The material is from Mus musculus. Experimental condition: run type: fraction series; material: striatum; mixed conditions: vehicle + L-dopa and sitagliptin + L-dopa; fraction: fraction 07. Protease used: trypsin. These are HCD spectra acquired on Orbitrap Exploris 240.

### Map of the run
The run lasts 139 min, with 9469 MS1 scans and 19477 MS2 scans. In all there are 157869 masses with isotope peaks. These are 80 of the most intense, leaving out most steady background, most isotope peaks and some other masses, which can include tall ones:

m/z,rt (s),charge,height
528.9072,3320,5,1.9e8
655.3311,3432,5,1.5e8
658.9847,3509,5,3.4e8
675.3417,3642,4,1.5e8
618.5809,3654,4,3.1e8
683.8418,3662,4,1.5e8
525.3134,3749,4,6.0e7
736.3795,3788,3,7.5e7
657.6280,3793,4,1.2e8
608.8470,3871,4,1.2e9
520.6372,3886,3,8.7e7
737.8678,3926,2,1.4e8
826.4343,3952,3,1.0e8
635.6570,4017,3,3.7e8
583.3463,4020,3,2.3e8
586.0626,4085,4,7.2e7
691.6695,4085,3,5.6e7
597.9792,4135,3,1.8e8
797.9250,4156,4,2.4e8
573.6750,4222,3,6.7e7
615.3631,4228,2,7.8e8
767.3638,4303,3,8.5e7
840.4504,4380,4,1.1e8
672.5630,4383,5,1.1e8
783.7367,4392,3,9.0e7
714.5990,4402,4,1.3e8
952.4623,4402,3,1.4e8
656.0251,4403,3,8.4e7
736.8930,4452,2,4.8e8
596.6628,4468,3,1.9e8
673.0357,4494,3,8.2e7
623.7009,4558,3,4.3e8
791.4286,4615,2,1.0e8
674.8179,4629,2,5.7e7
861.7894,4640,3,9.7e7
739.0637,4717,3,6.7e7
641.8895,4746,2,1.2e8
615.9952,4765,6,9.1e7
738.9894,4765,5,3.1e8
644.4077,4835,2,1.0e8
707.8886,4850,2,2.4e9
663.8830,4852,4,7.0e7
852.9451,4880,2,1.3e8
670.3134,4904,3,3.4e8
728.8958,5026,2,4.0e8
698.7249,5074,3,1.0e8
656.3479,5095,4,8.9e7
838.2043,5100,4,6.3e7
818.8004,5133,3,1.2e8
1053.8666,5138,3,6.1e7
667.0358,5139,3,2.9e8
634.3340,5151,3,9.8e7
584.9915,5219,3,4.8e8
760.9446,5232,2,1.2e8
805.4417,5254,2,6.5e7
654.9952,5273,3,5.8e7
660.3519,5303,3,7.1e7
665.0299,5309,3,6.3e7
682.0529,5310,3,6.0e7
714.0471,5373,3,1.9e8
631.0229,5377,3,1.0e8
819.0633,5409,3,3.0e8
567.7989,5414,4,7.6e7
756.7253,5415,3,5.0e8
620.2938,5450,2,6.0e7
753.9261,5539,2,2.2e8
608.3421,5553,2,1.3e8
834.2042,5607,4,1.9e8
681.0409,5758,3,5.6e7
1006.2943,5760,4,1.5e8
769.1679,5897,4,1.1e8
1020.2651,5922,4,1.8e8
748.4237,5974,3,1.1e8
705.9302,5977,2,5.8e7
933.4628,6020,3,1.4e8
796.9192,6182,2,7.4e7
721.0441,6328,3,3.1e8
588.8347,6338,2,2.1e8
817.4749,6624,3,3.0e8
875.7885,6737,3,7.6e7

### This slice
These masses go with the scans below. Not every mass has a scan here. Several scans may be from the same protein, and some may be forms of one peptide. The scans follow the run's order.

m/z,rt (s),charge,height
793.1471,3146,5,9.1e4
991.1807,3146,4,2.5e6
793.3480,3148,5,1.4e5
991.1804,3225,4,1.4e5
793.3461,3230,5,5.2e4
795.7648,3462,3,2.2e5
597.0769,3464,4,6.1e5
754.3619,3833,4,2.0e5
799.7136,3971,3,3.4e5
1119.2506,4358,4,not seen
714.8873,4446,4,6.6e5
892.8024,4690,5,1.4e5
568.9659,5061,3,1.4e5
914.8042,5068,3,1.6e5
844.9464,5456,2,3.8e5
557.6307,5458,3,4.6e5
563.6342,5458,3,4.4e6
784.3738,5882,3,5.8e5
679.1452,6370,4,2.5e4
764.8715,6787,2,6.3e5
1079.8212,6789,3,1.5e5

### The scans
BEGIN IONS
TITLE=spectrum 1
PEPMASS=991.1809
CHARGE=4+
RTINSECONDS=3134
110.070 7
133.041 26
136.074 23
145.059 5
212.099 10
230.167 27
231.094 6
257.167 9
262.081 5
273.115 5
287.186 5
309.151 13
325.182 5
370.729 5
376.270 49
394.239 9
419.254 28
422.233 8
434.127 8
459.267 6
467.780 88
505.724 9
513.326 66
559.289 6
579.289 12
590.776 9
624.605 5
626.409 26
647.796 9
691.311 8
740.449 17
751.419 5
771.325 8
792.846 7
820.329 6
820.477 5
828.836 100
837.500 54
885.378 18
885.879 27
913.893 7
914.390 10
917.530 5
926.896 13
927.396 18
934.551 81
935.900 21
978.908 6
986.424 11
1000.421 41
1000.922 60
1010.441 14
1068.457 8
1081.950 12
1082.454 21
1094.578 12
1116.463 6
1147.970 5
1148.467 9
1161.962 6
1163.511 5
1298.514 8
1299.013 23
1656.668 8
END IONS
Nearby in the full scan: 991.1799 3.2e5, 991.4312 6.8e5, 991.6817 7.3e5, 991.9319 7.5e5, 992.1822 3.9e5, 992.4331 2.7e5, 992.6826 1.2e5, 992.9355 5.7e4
Suggested sequence: [TMT6plex]-GYEC[Carbamidomethyl]RDAVNSC[Carbamidomethyl]DITEYC[Carbamidomethyl]TGDSGQC[Carbamidomethyl]PPNLHK[TMT6plex]
Assignment confidence: 99%
Fragment assignments: 110.070 = imm H; 133.041 = imm C(cam); 136.074 = imm Y; 145.059 = internal SG; 212.099 = internal PN; 230.167 = cleaved tag; 231.094 = internal TE; 257.167 = y2^2+; 262.081 = internal C[Carbamidomethyl]T; 273.115 = internal SGQ; 287.186 = b1; 309.151 = internal PPN; 325.182 = internal PNL; 370.729 = y4^2+; 376.270 = y1; 419.254 = y5^2+; 422.233 = internal PPNL; 434.127 = internal C[Carbamidomethyl]TGD; 459.267 = y6-NH3^2+; 467.780 = y6^2+; 505.724 = b6^2+; 513.326 = y2; 559.289 = internal PPNLH; 579.289 = b3; 590.776 = b8^2+; 626.409 = y3; 647.796 = b9^2+; 691.311 = b10^2+; 740.449 = y4; 771.325 = b11^2+; 820.329 = b12-NH3^2+; 820.477 = y5-NH3; 828.836 = b12^2+; 837.500 = y5; 885.378 = b13^2+; 885.879 = b13^2+ isotope; 917.530 = y6-NH3; 926.896 = b14-H2O^2+; 927.396 = b14-NH3^2+; 934.551 = y6; 935.900 = b14^2+; 1000.421 = b15^2+; 1000.922 = b15^2+ isotope; 1010.441 = b6; 1081.950 = b16^2+; 1082.454 = b16^2+ isotope; 1094.578 = y7; 1161.962 = b17^2+; 1163.511 = b8-NH3; 1298.514 = b20^2+; 1299.013 = b20^2+ isotope; 1656.668 = b12

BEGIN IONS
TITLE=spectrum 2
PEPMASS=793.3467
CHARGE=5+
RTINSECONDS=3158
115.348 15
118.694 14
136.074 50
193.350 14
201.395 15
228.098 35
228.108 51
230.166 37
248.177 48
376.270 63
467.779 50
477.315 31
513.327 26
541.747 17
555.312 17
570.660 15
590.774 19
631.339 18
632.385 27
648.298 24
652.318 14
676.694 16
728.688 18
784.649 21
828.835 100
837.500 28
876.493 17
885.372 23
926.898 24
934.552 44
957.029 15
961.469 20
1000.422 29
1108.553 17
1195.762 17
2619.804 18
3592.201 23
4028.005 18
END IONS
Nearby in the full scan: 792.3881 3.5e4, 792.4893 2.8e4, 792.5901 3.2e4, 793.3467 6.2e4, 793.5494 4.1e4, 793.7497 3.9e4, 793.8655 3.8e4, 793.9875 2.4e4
Suggested sequence: [TMT6plex]-GYEC[Carbamidomethyl]RDAVNSC[Carbamidomethyl]DITEYC[Carbamidomethyl]TGDSGQC[Carbamidomethyl]PPNLHK[TMT6plex] as its M+1 isotope
Assignment confidence: 55%
Fragment assignments: 136.074 = imm Y; 230.166 = cleaved tag; 376.270 = y1; 467.779 = y6^2+; 513.327 = y2; 590.774 = b8^2+; 828.835 = b12^2+; 837.500 = y5; 885.372 = b13^2+; 926.898 = b14-H2O^2+; 934.552 = y6; 1000.422 = b15^2+

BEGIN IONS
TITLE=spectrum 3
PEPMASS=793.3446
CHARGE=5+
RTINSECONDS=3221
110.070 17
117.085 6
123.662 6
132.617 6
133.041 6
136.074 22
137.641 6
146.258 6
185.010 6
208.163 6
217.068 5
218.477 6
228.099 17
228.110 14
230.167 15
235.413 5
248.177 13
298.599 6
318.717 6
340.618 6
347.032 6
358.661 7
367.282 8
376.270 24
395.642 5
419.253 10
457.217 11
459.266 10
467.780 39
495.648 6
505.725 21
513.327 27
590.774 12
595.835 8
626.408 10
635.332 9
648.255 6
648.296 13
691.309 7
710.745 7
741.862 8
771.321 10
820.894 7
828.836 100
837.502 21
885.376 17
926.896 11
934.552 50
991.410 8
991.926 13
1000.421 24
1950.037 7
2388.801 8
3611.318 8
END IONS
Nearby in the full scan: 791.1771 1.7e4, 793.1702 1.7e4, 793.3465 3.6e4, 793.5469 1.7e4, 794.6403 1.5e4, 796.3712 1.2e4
Relative to scan 1, the neutral mass is about 0.99 Da heavier. Shared peaks include scan 1's b15^2+, y1, y2, y3, y5, y5^2+, y6 and y6^2+.
Suggested sequence: [TMT6plex]-GYEC[Carbamidomethyl]RDAVNSC[Carbamidomethyl]DITEYC[Carbamidomethyl]TGDSGQ[Deamidated]C[Carbamidomethyl]PPNLHK[TMT6plex]
Assignment confidence: 70%
Could also be: [TMT6plex]-GYEC[Carbamidomethyl]RDAVNSC[Carbamidomethyl]DITEYC[Carbamidomethyl]TGDSGQC[Carbamidomethyl]PPNLHK[TMT6plex] as its M+1 isotope [20%]
Either deamidation, or the instrument picked a heavier isotope.
Fragment assignments (first sequence): 110.070 = imm H; 133.041 = imm C(cam); 136.074 = imm Y; 230.167 = cleaved tag; 376.270 = y1; 419.253 = y5^2+; 459.266 = y6-NH3^2+; 467.780 = y6^2+; 505.725 = b6^2+; 513.327 = y2; 590.774 = b8^2+; 626.408 = y3; 691.309 = b10^2+; 771.321 = b11^2+; 828.836 = b12^2+; 837.502 = y5; 885.376 = b13^2+; 926.896 = b14-H2O^2+; 934.552 = y6; 991.410 = b15-H2O^2+; 1000.421 = b15^2+

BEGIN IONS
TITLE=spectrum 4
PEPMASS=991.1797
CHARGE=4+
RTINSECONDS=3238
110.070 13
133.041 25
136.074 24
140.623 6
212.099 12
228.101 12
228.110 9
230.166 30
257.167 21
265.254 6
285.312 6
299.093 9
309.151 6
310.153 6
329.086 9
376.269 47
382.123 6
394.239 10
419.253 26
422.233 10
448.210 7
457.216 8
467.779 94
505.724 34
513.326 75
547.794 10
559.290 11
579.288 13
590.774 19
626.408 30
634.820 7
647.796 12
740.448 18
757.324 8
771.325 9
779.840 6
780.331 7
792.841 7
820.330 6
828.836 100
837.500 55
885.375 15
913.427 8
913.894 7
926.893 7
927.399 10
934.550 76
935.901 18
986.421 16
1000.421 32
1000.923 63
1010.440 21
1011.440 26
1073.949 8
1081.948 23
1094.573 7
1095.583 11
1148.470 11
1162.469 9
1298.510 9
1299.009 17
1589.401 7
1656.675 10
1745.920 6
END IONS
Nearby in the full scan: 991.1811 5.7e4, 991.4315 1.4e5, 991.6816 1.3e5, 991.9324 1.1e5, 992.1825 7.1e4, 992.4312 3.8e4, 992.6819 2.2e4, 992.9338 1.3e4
The same precursor as scan 1, but 2 min later. The peaks in common include scan 1's y2^2+, y3, y4, y5, y5^2+, y6, y6^2+ and y7.
Suggested sequence: [TMT6plex]-GYEC[Carbamidomethyl]RDAVNSC[Carbamidomethyl]DITEYC[Carbamidomethyl]TGDSGQC[Carbamidomethyl]PPNLHK[TMT6plex]
Assignment confidence: 99%
Fragment assignments: 110.070 = imm H; 133.041 = imm C(cam); 136.074 = imm Y; 212.099 = internal PN; 230.166 = cleaved tag; 257.167 = y2^2+; 309.151 = internal PPN; 376.269 = y1; 419.253 = y5^2+; 422.233 = internal PPNL; 448.210 = b5^2+; 467.779 = y6^2+; 505.724 = b6^2+; 513.326 = y2; 547.794 = y7^2+; 559.290 = internal PPNLH; 579.288 = b3; 590.774 = b8^2+; 626.408 = y3; 647.796 = b9^2+; 740.448 = y4; 771.325 = b11^2+; 820.330 = b12-NH3^2+; 828.836 = b12^2+; 837.500 = y5; 885.375 = b13^2+; 926.893 = b14-H2O^2+; 927.399 = b14-H2O^2+ isotope; 934.550 = y6; 935.901 = b14^2+; 1000.421 = b15^2+; 1000.923 = b15^2+ isotope; 1010.440 = b6; 1011.440 = b6 isotope; 1081.948 = b16^2+; 1094.573 = y7; 1298.510 = b20^2+; 1299.009 = b20^2+ isotope; 1656.675 = b12

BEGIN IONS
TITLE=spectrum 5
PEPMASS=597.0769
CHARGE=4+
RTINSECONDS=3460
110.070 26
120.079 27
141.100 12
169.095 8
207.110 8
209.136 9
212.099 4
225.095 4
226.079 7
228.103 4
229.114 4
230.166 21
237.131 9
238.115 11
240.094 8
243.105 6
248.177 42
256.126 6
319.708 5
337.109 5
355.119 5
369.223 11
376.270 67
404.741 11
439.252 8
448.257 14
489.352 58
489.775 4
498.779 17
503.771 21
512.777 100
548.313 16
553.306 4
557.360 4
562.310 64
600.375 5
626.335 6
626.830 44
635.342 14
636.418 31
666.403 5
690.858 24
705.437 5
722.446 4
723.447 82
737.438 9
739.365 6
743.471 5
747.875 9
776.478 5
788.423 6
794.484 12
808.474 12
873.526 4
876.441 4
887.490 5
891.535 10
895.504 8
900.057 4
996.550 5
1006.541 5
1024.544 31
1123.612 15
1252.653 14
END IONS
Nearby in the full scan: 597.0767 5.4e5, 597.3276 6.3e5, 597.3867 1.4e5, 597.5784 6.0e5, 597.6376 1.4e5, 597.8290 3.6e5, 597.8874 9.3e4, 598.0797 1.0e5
Suggested sequence: [TMT6plex]-HVSIAASEVEQNPASFLK[TMT6plex]
Assignment confidence: 99%
Fragment assignments: 110.070 = imm H; 120.079 = imm F; 141.100 = internal PA-CO; 169.095 = internal PA; 212.099 = internal NP; 229.114 = internal EV; 230.166 = cleaved tag; 238.115 = internal PAS-H2O; 243.105 = internal QN; 256.126 = internal PAS; 369.223 = b5^2+; 376.270 = y1; 404.741 = b6^2+; 439.252 = b7-H2O^2+; 448.257 = b7^2+; 489.352 = y2; 503.771 = b8-H2O^2+; 512.777 = b8^2+; 553.306 = b9-H2O^2+; 562.310 = b9^2+; 626.830 = b10^2+; 636.418 = y3; 666.403 = b4; 690.858 = b11^2+; 705.437 = y4-H2O; 723.447 = y4; 737.438 = b5; 739.365 = b12-NH3^2+; 747.875 = b12^2+; 776.478 = y5-H2O; 794.484 = y5; 808.474 = b6; 873.526 = y6-H2O; 891.535 = y6; 895.504 = b7; 996.550 = a8; 1006.541 = b8-H2O; 1024.544 = b8; 1123.612 = b9; 1252.653 = b10

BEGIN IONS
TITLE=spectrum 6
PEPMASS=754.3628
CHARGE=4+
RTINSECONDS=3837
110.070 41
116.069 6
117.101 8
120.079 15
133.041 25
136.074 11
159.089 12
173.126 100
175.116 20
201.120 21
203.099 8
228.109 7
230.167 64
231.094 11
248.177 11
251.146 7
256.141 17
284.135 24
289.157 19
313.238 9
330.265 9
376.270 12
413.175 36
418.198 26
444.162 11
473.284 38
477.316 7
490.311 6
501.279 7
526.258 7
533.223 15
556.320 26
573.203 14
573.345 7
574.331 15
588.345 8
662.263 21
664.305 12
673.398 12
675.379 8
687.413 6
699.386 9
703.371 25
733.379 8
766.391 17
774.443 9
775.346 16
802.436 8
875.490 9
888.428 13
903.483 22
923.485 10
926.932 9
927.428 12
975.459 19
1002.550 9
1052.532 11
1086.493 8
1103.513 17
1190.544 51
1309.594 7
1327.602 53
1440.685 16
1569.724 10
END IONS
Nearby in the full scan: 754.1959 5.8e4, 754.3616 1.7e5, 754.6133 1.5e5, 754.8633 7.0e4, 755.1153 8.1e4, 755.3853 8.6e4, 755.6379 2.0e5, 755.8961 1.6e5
Suggested sequence: SIDK[TMT6plex]TEVC[Carbamidomethyl]PWEIHSQSLLEDENR
Assignment confidence: 99%
Fragment assignments: 110.070 = imm H; 133.041 = imm C(cam); 159.089 = imm W; 173.126 = a2; 175.116 = y1; 201.120 = b2; 203.099 = internal TE-CO; 230.167 = cleaved tag; 231.094 = internal TE; 251.146 = internal IH; 256.141 = internal PW-CO; 284.135 = internal PW; 289.157 = y2; 413.175 = internal PWE; 418.198 = y3; 444.162 = internal C[Carbamidomethyl]PW; 473.284 = internal DK[TMT6plex]; 526.258 = internal PWEI; 533.223 = y4; 556.320 = internal DK[TMT6plex]T-H2O; 573.203 = internal C[Carbamidomethyl]PWE; 574.331 = internal DK[TMT6plex]T; 588.345 = internal K[TMT6plex]TE; 662.263 = y5; 664.305 = y11^2+; 673.398 = b4; 687.413 = internal IDK[TMT6plex]T; 703.371 = internal DK[TMT6plex]TE; 774.443 = b5; 775.346 = y6; 875.490 = a6; 888.428 = y7; 903.483 = b6; 926.932 = y15^2+; 927.428 = y15^2+ isotope; 975.459 = y8; 1002.550 = b7; 1086.493 = y9-NH3; 1103.513 = y9; 1190.544 = y10; 1309.594 = y11-H2O; 1327.602 = y11; 1440.685 = y12; 1569.724 = y13

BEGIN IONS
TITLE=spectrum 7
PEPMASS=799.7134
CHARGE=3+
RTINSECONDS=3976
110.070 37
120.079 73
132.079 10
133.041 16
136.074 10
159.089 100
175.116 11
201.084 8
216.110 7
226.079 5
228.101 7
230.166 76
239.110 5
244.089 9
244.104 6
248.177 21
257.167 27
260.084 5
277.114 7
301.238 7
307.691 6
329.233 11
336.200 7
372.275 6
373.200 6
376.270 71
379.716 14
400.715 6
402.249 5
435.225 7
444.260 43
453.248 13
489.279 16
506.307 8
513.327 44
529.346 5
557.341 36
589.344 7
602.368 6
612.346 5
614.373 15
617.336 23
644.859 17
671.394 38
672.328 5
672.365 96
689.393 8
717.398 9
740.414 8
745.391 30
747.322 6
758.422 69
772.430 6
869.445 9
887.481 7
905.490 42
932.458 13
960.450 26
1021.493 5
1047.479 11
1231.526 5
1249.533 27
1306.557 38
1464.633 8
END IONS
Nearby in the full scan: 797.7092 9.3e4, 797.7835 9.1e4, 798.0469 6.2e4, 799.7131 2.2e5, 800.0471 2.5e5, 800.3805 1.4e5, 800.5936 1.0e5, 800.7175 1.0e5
Suggested sequence: [TMT6plex]-VDIDQC[Carbamidomethyl]SSDGWFSGTHK[TMT6plex]
Assignment confidence: 99%
Fragment assignments: 110.070 = imm H; 120.079 = imm F; 133.041 = imm C(cam); 159.089 = imm W; 216.110 = internal GW-CO; 230.166 = cleaved tag; 239.110 = internal TH; 244.089 = internal DQ; 244.104 = internal GW; 257.167 = y2^2+; 260.084 = internal SDG; 301.238 = a1; 307.691 = y3^2+; 329.233 = b1; 336.200 = y4^2+; 376.270 = y1; 379.716 = y5^2+; 444.260 = b2; 453.248 = y6^2+; 513.327 = y2; 529.346 = a3; 557.341 = b3; 614.373 = y3; 671.394 = y4; 672.365 = b4; 740.414 = y5-H2O; 758.422 = y5; 887.481 = y6-H2O; 905.490 = y6; 932.458 = a6; 960.450 = b6; 1047.479 = b7; 1231.526 = b9-H2O; 1249.533 = b9; 1306.557 = b10

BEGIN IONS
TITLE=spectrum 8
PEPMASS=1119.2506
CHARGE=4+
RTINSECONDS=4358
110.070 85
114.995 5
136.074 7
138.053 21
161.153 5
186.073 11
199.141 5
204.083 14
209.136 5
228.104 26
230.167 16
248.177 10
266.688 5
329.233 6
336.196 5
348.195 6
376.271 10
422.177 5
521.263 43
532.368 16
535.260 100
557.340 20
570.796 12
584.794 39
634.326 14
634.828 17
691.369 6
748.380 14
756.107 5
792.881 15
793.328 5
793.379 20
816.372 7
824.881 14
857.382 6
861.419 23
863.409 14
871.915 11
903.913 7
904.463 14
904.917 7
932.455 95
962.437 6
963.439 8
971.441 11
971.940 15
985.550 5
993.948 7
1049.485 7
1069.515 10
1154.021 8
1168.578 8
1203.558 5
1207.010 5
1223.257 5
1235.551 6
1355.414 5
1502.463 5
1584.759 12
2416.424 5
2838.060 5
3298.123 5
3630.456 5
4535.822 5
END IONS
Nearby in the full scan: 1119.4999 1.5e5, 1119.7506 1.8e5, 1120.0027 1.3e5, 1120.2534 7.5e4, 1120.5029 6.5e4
Suggested sequence: [TMT6plex]-VIDC[Carbamidomethyl]SGAHVVLDDDTDVGYVEDGTPC[Carbamidomethyl]GPSM[Oxidation]M[Oxidation]C[Carbamidomethyl]LDRK[TMT6plex]
Assignment confidence: 90%
Fragment assignments: 110.070 = imm H; 136.074 = imm Y; 199.141 = internal VV; 230.167 = cleaved tag; 266.688 = y2^2+; 329.233 = b1; 336.196 = internal HVV; 376.271 = y1; 532.368 = y2; 535.260 = b8^2+; 557.340 = b3; 584.794 = b9^2+; 634.326 = b10^2+; 634.828 = b10^2+ isotope; 748.380 = b12^2+; 861.419 = b6; 863.409 = b14^2+; 904.463 = a7; 904.917 = b15-H2O^2+; 932.455 = b7; 962.437 = b16-H2O^2+; 971.441 = b16^2+; 971.940 = b16^2+ isotope; 1049.485 = b18^2+; 1069.515 = b8; 1168.578 = b9

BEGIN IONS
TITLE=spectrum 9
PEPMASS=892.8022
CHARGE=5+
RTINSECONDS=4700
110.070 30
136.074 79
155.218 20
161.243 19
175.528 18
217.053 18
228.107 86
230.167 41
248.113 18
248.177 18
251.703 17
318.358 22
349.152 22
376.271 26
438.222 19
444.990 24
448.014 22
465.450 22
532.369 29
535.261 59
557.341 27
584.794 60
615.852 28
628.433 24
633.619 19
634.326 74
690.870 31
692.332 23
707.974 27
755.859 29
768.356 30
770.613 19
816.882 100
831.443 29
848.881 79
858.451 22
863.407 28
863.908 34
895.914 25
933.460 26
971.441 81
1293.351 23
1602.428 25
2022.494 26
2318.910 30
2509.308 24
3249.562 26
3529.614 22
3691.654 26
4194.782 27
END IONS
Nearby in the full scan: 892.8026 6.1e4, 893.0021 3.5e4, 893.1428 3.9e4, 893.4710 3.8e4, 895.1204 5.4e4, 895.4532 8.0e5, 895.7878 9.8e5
Suggested sequence: [TMT6plex]-VIDC[Carbamidomethyl]SGAHVVLDDDTDVGYVEDGTPC[Carbamidomethyl]GPSMM[Oxidation]C[Carbamidomethyl]LDRK[TMT6plex] as its M+2 isotope
Assignment confidence: 50%
Could also be: [TMT6plex]-VIDC[Carbamidomethyl]SGAHVVLDDDTDVGYVEDGTPC[Carbamidomethyl]GPSM[Oxidation]MC[Carbamidomethyl]LDRK[TMT6plex] as its M+2 isotope [40%]
The fragments leave the site open.
Fragment assignments (first sequence): 110.070 = imm H; 136.074 = imm Y; 230.167 = cleaved tag; 376.271 = y1; 532.369 = y2; 535.261 = b8^2+; 557.341 = b3; 584.794 = b9^2+; 634.326 = b10^2+; 690.870 = b11^2+; 816.882 = y12-CH4SO^2+; 848.881 = y12^2+; 863.407 = b14^2+; 863.908 = b14^2+ isotope; 971.441 = b16^2+

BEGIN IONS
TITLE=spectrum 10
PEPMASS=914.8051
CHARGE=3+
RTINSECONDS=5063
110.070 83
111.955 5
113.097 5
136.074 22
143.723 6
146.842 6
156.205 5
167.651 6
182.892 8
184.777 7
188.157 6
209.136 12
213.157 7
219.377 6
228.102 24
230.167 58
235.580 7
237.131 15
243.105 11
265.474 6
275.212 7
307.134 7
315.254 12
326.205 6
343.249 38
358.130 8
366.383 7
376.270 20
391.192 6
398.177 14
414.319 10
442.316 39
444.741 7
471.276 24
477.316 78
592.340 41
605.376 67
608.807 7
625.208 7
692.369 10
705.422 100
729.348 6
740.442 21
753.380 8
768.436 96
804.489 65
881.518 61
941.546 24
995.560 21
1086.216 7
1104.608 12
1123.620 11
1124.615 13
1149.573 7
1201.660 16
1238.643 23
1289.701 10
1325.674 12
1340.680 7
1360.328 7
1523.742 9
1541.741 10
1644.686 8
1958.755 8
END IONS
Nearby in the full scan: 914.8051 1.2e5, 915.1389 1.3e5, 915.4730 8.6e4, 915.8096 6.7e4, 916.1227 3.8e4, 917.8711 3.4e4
Suggested sequence: [TMT6plex]-LVYYINQDSESPYHVLDTK[TMT6plex]
Assignment confidence: 99%
Fragment assignments: 110.070 = imm H; 136.074 = imm Y; 209.136 = internal HV-CO; 213.157 = internal VL; 230.167 = cleaved tag; 237.131 = internal HV; 243.105 = internal NQ; 315.254 = a1; 343.249 = b1; 358.130 = internal NQD; 376.270 = y1; 391.192 = internal YIN; 398.177 = internal PYH; 414.319 = a2; 442.316 = b2; 471.276 = y6^2+; 477.316 = y2; 592.340 = y3; 605.376 = b3; 705.422 = y4; 740.442 = a4; 768.436 = b4; 804.489 = y5; 881.518 = b5; 941.546 = y6; 995.560 = b6; 1104.608 = y7; 1123.620 = b7; 1124.615 = b7 isotope; 1201.660 = y8; 1238.643 = b8; 1325.674 = b9; 1523.742 = b11-H2O; 1541.741 = b11

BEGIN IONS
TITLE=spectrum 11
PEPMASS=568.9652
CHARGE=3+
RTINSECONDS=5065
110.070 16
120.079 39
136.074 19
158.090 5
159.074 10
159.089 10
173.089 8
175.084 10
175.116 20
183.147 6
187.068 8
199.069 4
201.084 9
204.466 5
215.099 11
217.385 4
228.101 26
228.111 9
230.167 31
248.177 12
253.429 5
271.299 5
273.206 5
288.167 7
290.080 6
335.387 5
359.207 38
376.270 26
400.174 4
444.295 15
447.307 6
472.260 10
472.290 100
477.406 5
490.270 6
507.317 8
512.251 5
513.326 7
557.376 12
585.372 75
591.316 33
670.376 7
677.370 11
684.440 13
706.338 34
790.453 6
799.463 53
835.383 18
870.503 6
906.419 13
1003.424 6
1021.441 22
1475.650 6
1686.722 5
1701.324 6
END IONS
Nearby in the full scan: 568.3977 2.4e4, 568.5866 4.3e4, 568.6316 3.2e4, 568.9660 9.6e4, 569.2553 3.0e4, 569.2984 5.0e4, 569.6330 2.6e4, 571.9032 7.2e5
Suggested sequence: [TMT6plex]-ELIVDAEDTW[Oxidation]IR
Assignment confidence: 75%
Fragment assignments: 158.090 = y1-NH3; 159.074 = internal DA-CO; 159.089 = imm W; 173.089 = internal AE-CO; 175.116 = y1; 187.068 = internal DA; 201.084 = internal AE; 215.099 = internal VD; 230.167 = cleaved tag; 359.207 = b1; 444.295 = a2; 472.260 = y3-H2O; 472.290 = b2; 490.270 = y3; 557.376 = a3; 585.372 = b3; 591.316 = y4; 684.440 = b4; 706.338 = y5; 799.463 = b5; 835.383 = y6; 870.503 = b6; 906.419 = y7; 1003.424 = y8-H2O; 1021.441 = y8

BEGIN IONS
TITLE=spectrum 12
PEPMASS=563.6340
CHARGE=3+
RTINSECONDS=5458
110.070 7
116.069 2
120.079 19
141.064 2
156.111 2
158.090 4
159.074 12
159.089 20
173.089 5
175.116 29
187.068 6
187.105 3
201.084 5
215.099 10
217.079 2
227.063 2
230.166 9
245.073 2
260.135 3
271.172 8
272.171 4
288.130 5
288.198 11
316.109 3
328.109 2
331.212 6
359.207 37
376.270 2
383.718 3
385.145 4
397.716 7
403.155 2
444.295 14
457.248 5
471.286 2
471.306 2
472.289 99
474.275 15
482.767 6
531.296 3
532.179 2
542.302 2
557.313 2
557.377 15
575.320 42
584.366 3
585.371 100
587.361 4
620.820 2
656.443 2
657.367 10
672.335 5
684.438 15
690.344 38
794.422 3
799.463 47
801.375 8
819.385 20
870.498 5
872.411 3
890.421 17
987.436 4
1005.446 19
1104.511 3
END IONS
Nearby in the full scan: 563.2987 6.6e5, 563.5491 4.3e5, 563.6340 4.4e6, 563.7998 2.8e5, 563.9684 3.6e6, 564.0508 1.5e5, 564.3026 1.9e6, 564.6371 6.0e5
Suggested sequence: [TMT6plex]-ELIVDAEDTWIR
Assignment confidence: 99%
Fragment assignments: 158.090 = y1-NH3; 159.074 = internal DA-CO; 159.089 = imm W; 173.089 = internal AE-CO; 175.116 = y1; 187.068 = internal DA; 187.105 = internal VD-CO; 201.084 = internal AE; 215.099 = internal VD; 217.079 = internal DT; 227.063 = internal ED-H2O; 230.166 = cleaved tag; 245.073 = internal ED; 260.135 = internal TW-CO; 271.172 = y2-NH3; 288.130 = internal TW; 288.198 = y2; 316.109 = internal DAE; 331.212 = a1; 359.207 = b1; 385.145 = internal DTW-H2O; 403.155 = internal DTW; 444.295 = a2; 457.248 = y3-NH3; 472.289 = b2; 474.275 = y3; 557.313 = y4-H2O; 557.377 = a3; 575.320 = y4; 585.371 = b3; 656.443 = a4; 672.335 = y5-H2O; 684.438 = b4; 690.344 = y5; 799.463 = b5; 801.375 = y6-H2O; 819.385 = y6; 870.498 = b6; 872.411 = y7-H2O; 890.421 = y7; 987.436 = y8-H2O; 1005.446 = y8; 1104.511 = y9

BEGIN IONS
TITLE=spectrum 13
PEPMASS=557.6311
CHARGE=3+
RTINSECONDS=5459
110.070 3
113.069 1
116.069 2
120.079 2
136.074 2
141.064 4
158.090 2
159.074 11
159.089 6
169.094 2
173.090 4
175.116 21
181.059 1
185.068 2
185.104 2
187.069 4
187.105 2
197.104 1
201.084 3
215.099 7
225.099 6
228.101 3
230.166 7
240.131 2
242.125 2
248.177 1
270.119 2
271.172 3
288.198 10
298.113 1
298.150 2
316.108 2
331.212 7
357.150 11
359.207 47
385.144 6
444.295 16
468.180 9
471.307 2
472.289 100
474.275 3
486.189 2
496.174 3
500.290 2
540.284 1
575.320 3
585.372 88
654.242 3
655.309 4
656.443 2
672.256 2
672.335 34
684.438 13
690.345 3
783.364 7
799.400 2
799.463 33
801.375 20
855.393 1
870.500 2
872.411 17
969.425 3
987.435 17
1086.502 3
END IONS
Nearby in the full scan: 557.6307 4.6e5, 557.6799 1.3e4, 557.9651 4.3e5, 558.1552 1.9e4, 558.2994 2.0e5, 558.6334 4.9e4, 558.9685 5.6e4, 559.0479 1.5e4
Suggested sequence: [TMT6plex]-ELIVDAED[Dehydrated]TWIR
Assignment confidence: 45%
Could also be: [TMT6plex]-ELIVDAEDT[Dehydrated]WIR [40%]
The fragments leave the site open.
Fragment assignments (first sequence): 158.090 = y1-NH3; 159.074 = internal DA-CO; 159.089 = imm W; 173.090 = internal AE-CO; 175.116 = y1; 187.069 = internal DA; 187.105 = internal VD-CO; 201.084 = internal AE; 215.099 = internal VD; 230.166 = cleaved tag; 271.172 = y2-NH3; 288.198 = y2; 316.108 = internal DAE; 331.212 = a1; 359.207 = b1; 385.144 = internal D[Dehydrated]TW; 444.295 = a2; 472.289 = b2; 474.275 = y3; 575.320 = y4; 585.372 = b3; 655.309 = y5-NH3; 656.443 = a4; 672.335 = y5; 684.438 = b4; 783.364 = y6-H2O; 799.463 = b5; 801.375 = y6; 855.393 = y7-NH3; 870.500 = b6; 872.411 = y7; 969.425 = y8-H2O; 987.435 = y8; 1086.502 = y9

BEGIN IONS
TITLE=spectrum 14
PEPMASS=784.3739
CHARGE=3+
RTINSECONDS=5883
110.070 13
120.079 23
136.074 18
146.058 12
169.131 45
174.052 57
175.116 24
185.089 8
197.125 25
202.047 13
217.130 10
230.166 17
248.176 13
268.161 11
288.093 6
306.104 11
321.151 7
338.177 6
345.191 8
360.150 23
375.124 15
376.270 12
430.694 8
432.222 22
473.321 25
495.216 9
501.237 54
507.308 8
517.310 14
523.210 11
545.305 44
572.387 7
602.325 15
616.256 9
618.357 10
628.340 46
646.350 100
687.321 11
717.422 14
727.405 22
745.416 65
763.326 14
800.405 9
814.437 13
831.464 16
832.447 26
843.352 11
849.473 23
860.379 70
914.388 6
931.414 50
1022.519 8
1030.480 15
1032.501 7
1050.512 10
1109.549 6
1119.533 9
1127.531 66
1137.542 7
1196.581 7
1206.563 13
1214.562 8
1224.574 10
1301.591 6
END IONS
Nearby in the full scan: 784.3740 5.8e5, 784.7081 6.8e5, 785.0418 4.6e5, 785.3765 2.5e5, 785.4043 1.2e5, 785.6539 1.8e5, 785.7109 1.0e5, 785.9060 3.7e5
Suggested sequence: [TMT6plex]-DSLTVSW[Dioxidation]SSPVAPFDYYR
Assignment confidence: 90%
Fragment assignments: 120.079 = imm F; 136.074 = imm Y; 169.131 = internal PV-CO; 175.116 = y1; 185.089 = internal SP; 197.125 = internal PV; 230.166 = cleaved tag; 268.161 = internal PVA; 288.093 = internal SW[Dioxidation]-H2O; 306.104 = internal SW[Dioxidation]; 321.151 = y2-NH3; 338.177 = y2; 345.191 = b1; 360.150 = internal PFD; 430.694 = y6^2+; 432.222 = b2; 501.237 = y3; 517.310 = a3; 523.210 = internal PFDY; 545.305 = b3; 616.256 = y4; 618.357 = a4; 628.340 = b4-H2O; 646.350 = b4; 717.422 = a5; 727.405 = b5-H2O; 745.416 = b5; 763.326 = y5; 814.437 = b6-H2O; 832.447 = b6; 843.352 = y6-NH3; 860.379 = y6; 914.388 = y7-NH3; 931.414 = y7; 1022.519 = a7; 1030.480 = y8; 1032.501 = b7-H2O; 1050.512 = b7; 1109.549 = a8; 1119.533 = b8-H2O; 1127.531 = y9; 1137.542 = b8; 1196.581 = a9; 1206.563 = b9-H2O; 1214.562 = y10; 1224.574 = b9; 1301.591 = y11

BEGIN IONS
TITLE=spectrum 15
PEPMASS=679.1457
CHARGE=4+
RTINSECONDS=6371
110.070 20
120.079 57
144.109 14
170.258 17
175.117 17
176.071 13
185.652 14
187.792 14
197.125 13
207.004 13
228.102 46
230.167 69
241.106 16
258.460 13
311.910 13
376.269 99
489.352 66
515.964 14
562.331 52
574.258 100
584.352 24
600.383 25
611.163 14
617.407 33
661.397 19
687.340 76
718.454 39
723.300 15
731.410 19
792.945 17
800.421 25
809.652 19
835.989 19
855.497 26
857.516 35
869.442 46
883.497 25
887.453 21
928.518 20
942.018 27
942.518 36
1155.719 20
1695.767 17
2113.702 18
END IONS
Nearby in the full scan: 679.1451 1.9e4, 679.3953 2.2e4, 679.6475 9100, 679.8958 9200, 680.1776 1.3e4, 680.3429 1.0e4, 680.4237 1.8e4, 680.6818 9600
Suggested sequence: [TMT6plex]-DNDLISLPK[TMT6plex]EIGELTQLK[TMT6plex]
Assignment confidence: 99%
Fragment assignments: 230.167 = cleaved tag; 376.269 = y1; 489.352 = y2; 574.258 = b3; 584.352 = internal PK[TMT6plex]E; 600.383 = y3-NH3; 617.407 = y3; 687.340 = b4; 718.454 = y4; 800.421 = b5; 857.516 = y11^2+; 869.442 = b6-H2O; 883.497 = internal PK[TMT6plex]EIGE; 887.453 = b6; 942.018 = b13^2+; 942.518 = b13^2+ isotope

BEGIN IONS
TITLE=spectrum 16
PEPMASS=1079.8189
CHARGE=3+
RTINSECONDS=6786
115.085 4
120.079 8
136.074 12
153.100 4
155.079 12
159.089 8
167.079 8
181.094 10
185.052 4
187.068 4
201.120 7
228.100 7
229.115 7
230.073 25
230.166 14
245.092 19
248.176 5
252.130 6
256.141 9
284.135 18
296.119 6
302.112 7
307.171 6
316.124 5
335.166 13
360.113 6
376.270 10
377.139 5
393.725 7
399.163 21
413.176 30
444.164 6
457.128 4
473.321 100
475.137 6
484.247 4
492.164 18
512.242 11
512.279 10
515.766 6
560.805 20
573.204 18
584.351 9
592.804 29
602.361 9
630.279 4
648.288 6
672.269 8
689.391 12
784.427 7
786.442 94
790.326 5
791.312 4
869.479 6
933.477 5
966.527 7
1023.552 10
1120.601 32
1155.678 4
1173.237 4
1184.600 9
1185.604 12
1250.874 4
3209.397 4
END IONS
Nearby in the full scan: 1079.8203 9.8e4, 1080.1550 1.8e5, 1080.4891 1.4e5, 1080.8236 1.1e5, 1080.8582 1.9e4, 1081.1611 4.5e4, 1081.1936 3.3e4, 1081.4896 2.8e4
Suggested sequence: DNFDIGEVC[Carbamidomethyl]PWEVYDLTPGPM[Oxidation]PSEPK[TMT6plex]
Assignment confidence: 90%
Fragment assignments: 120.079 = imm F; 136.074 = imm Y; 155.079 = internal PG; 159.089 = imm W; 187.068 = internal GE; 201.120 = internal DI-CO; 229.115 = internal DI; 230.073 = b2; 230.166 = cleaved tag; 245.092 = internal PM[Oxidation]; 252.130 = internal PGP; 256.141 = internal PW-CO; 284.135 = internal PW; 302.112 = internal GPM[Oxidation]; 316.124 = internal WE; 360.113 = b3-NH3; 376.270 = y1; 377.139 = b3; 393.725 = y5^2+; 399.163 = internal PGPM[Oxidation]; 413.176 = internal PWE; 444.164 = internal C[Carbamidomethyl]PW; 473.321 = y2; 475.137 = b4-NH3; 492.164 = b4; 512.242 = internal PWEV; 515.766 = y7^2+; 560.805 = y9-CH4SO^2+; 573.204 = internal C[Carbamidomethyl]PWE; 584.351 = y3-H2O; 592.804 = y9^2+; 602.361 = y3; 689.391 = y4; 786.442 = y5; 790.326 = internal PWEVYD; 791.312 = b7; 869.479 = y6-CH4SO; 933.477 = y6; 966.527 = y7-CH4SO; 1023.552 = y8-CH4SO; 1120.601 = y9-CH4SO; 1184.600 = y9; 1185.604 = y9 isotope

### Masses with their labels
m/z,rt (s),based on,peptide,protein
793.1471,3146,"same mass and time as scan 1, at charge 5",[TMT6plex]-GYEC[Carbamidomethyl]RDAVNSC[Carbamidomethyl]DITEYC[Carbamidomethyl]TGDSGQC[Carbamidomethyl]PPNLHK[TMT6plex],Adam23
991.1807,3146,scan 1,[TMT6plex]-GYEC[Carbamidomethyl]RDAVNSC[Carbamidomethyl]DITEYC[Carbamidomethyl]TGDSGQC[Carbamidomethyl]PPNLHK[TMT6plex],Adam23
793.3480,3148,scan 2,[TMT6plex]-GYEC[Carbamidomethyl]RDAVNSC[Carbamidomethyl]DITEYC[Carbamidomethyl]TGDSGQC[Carbamidomethyl]PPNLHK[TMT6plex] as its M+1 isotope (uncertain),"Adam23, if the peptide is right"
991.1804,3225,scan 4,[TMT6plex]-GYEC[Carbamidomethyl]RDAVNSC[Carbamidomethyl]DITEYC[Carbamidomethyl]TGDSGQC[Carbamidomethyl]PPNLHK[TMT6plex],Adam23
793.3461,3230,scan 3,[TMT6plex]-GYEC[Carbamidomethyl]RDAVNSC[Carbamidomethyl]DITEYC[Carbamidomethyl]TGDSGQ[Deamidated]C[Carbamidomethyl]PPNLHK[TMT6plex] (uncertain),Adam23
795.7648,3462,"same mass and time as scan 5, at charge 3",[TMT6plex]-HVSIAASEVEQNPASFLK[TMT6plex],Gpr158
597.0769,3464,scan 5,[TMT6plex]-HVSIAASEVEQNPASFLK[TMT6plex],Gpr158
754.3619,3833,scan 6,SIDK[TMT6plex]TEVC[Carbamidomethyl]PWEIHSQSLLEDENR,Gpr158
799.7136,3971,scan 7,[TMT6plex]-VDIDQC[Carbamidomethyl]SSDGWFSGTHK[TMT6plex],Gpr158
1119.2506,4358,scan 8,[TMT6plex]-VIDC[Carbamidomethyl]SGAHVVLDDDTDVGYVEDGTPC[Carbamidomethyl]GPSM[Oxidation]M[Oxidation]C[Carbamidomethyl]LDRK[TMT6plex],Adam23
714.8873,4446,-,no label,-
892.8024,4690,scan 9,[TMT6plex]-VIDC[Carbamidomethyl]SGAHVVLDDDTDVGYVEDGTPC[Carbamidomethyl]GPSMM[Oxidation]C[Carbamidomethyl]LDRK[TMT6plex] as its M+2 isotope (site uncertain),Adam23
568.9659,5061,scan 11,[TMT6plex]-ELIVDAEDTW[Oxidation]IR (uncertain),"Tnr, if the peptide is right"
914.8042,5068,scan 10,[TMT6plex]-LVYYINQDSESPYHVLDTK[TMT6plex],Adam23
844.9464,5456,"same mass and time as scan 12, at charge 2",[TMT6plex]-ELIVDAEDTWIR,Tnr
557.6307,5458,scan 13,[TMT6plex]-ELIVDAED[Dehydrated]TWIR (site uncertain),Tnr
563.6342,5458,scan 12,[TMT6plex]-ELIVDAEDTWIR,Tnr
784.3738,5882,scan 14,[TMT6plex]-DSLTVSW[Dioxidation]SSPVAPFDYYR,Tnr
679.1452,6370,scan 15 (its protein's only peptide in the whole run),[TMT6plex]-DNDLISLPK[TMT6plex]EIGELTQLK[TMT6plex],Rsu1 (rests on one peptide)
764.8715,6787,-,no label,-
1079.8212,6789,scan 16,DNFDIGEVC[Carbamidomethyl]PWEVYDLTPGPM[Oxidation]PSEPK[TMT6plex],Gpr158

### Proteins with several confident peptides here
- Scans 1, 3, 4, 8, 9 and 10: 3 peptides of Disintegrin and metalloproteinase domain-containing protein 23 (Adam23, Q9R1V7). These scans cover residues 114-132, 554-583 and 686-721 of its 829 residues. Scan 2 may belong here too.
- Scans 5, 6, 7 and 16: 4 peptides of Metabotropic glycine receptor (Gpr158, Q8C419). These scans cover residues 313-329, 993-1018, 1022-1039 and 1059-1081 of its 1200 residues.
- Scans 12, 13 and 14: 2 peptides of Tenascin-R (Tnr, Q8BYI9). These scans cover residues 878-895 and 1084-1095 of its 1358 residues. Scan 11 may belong here too.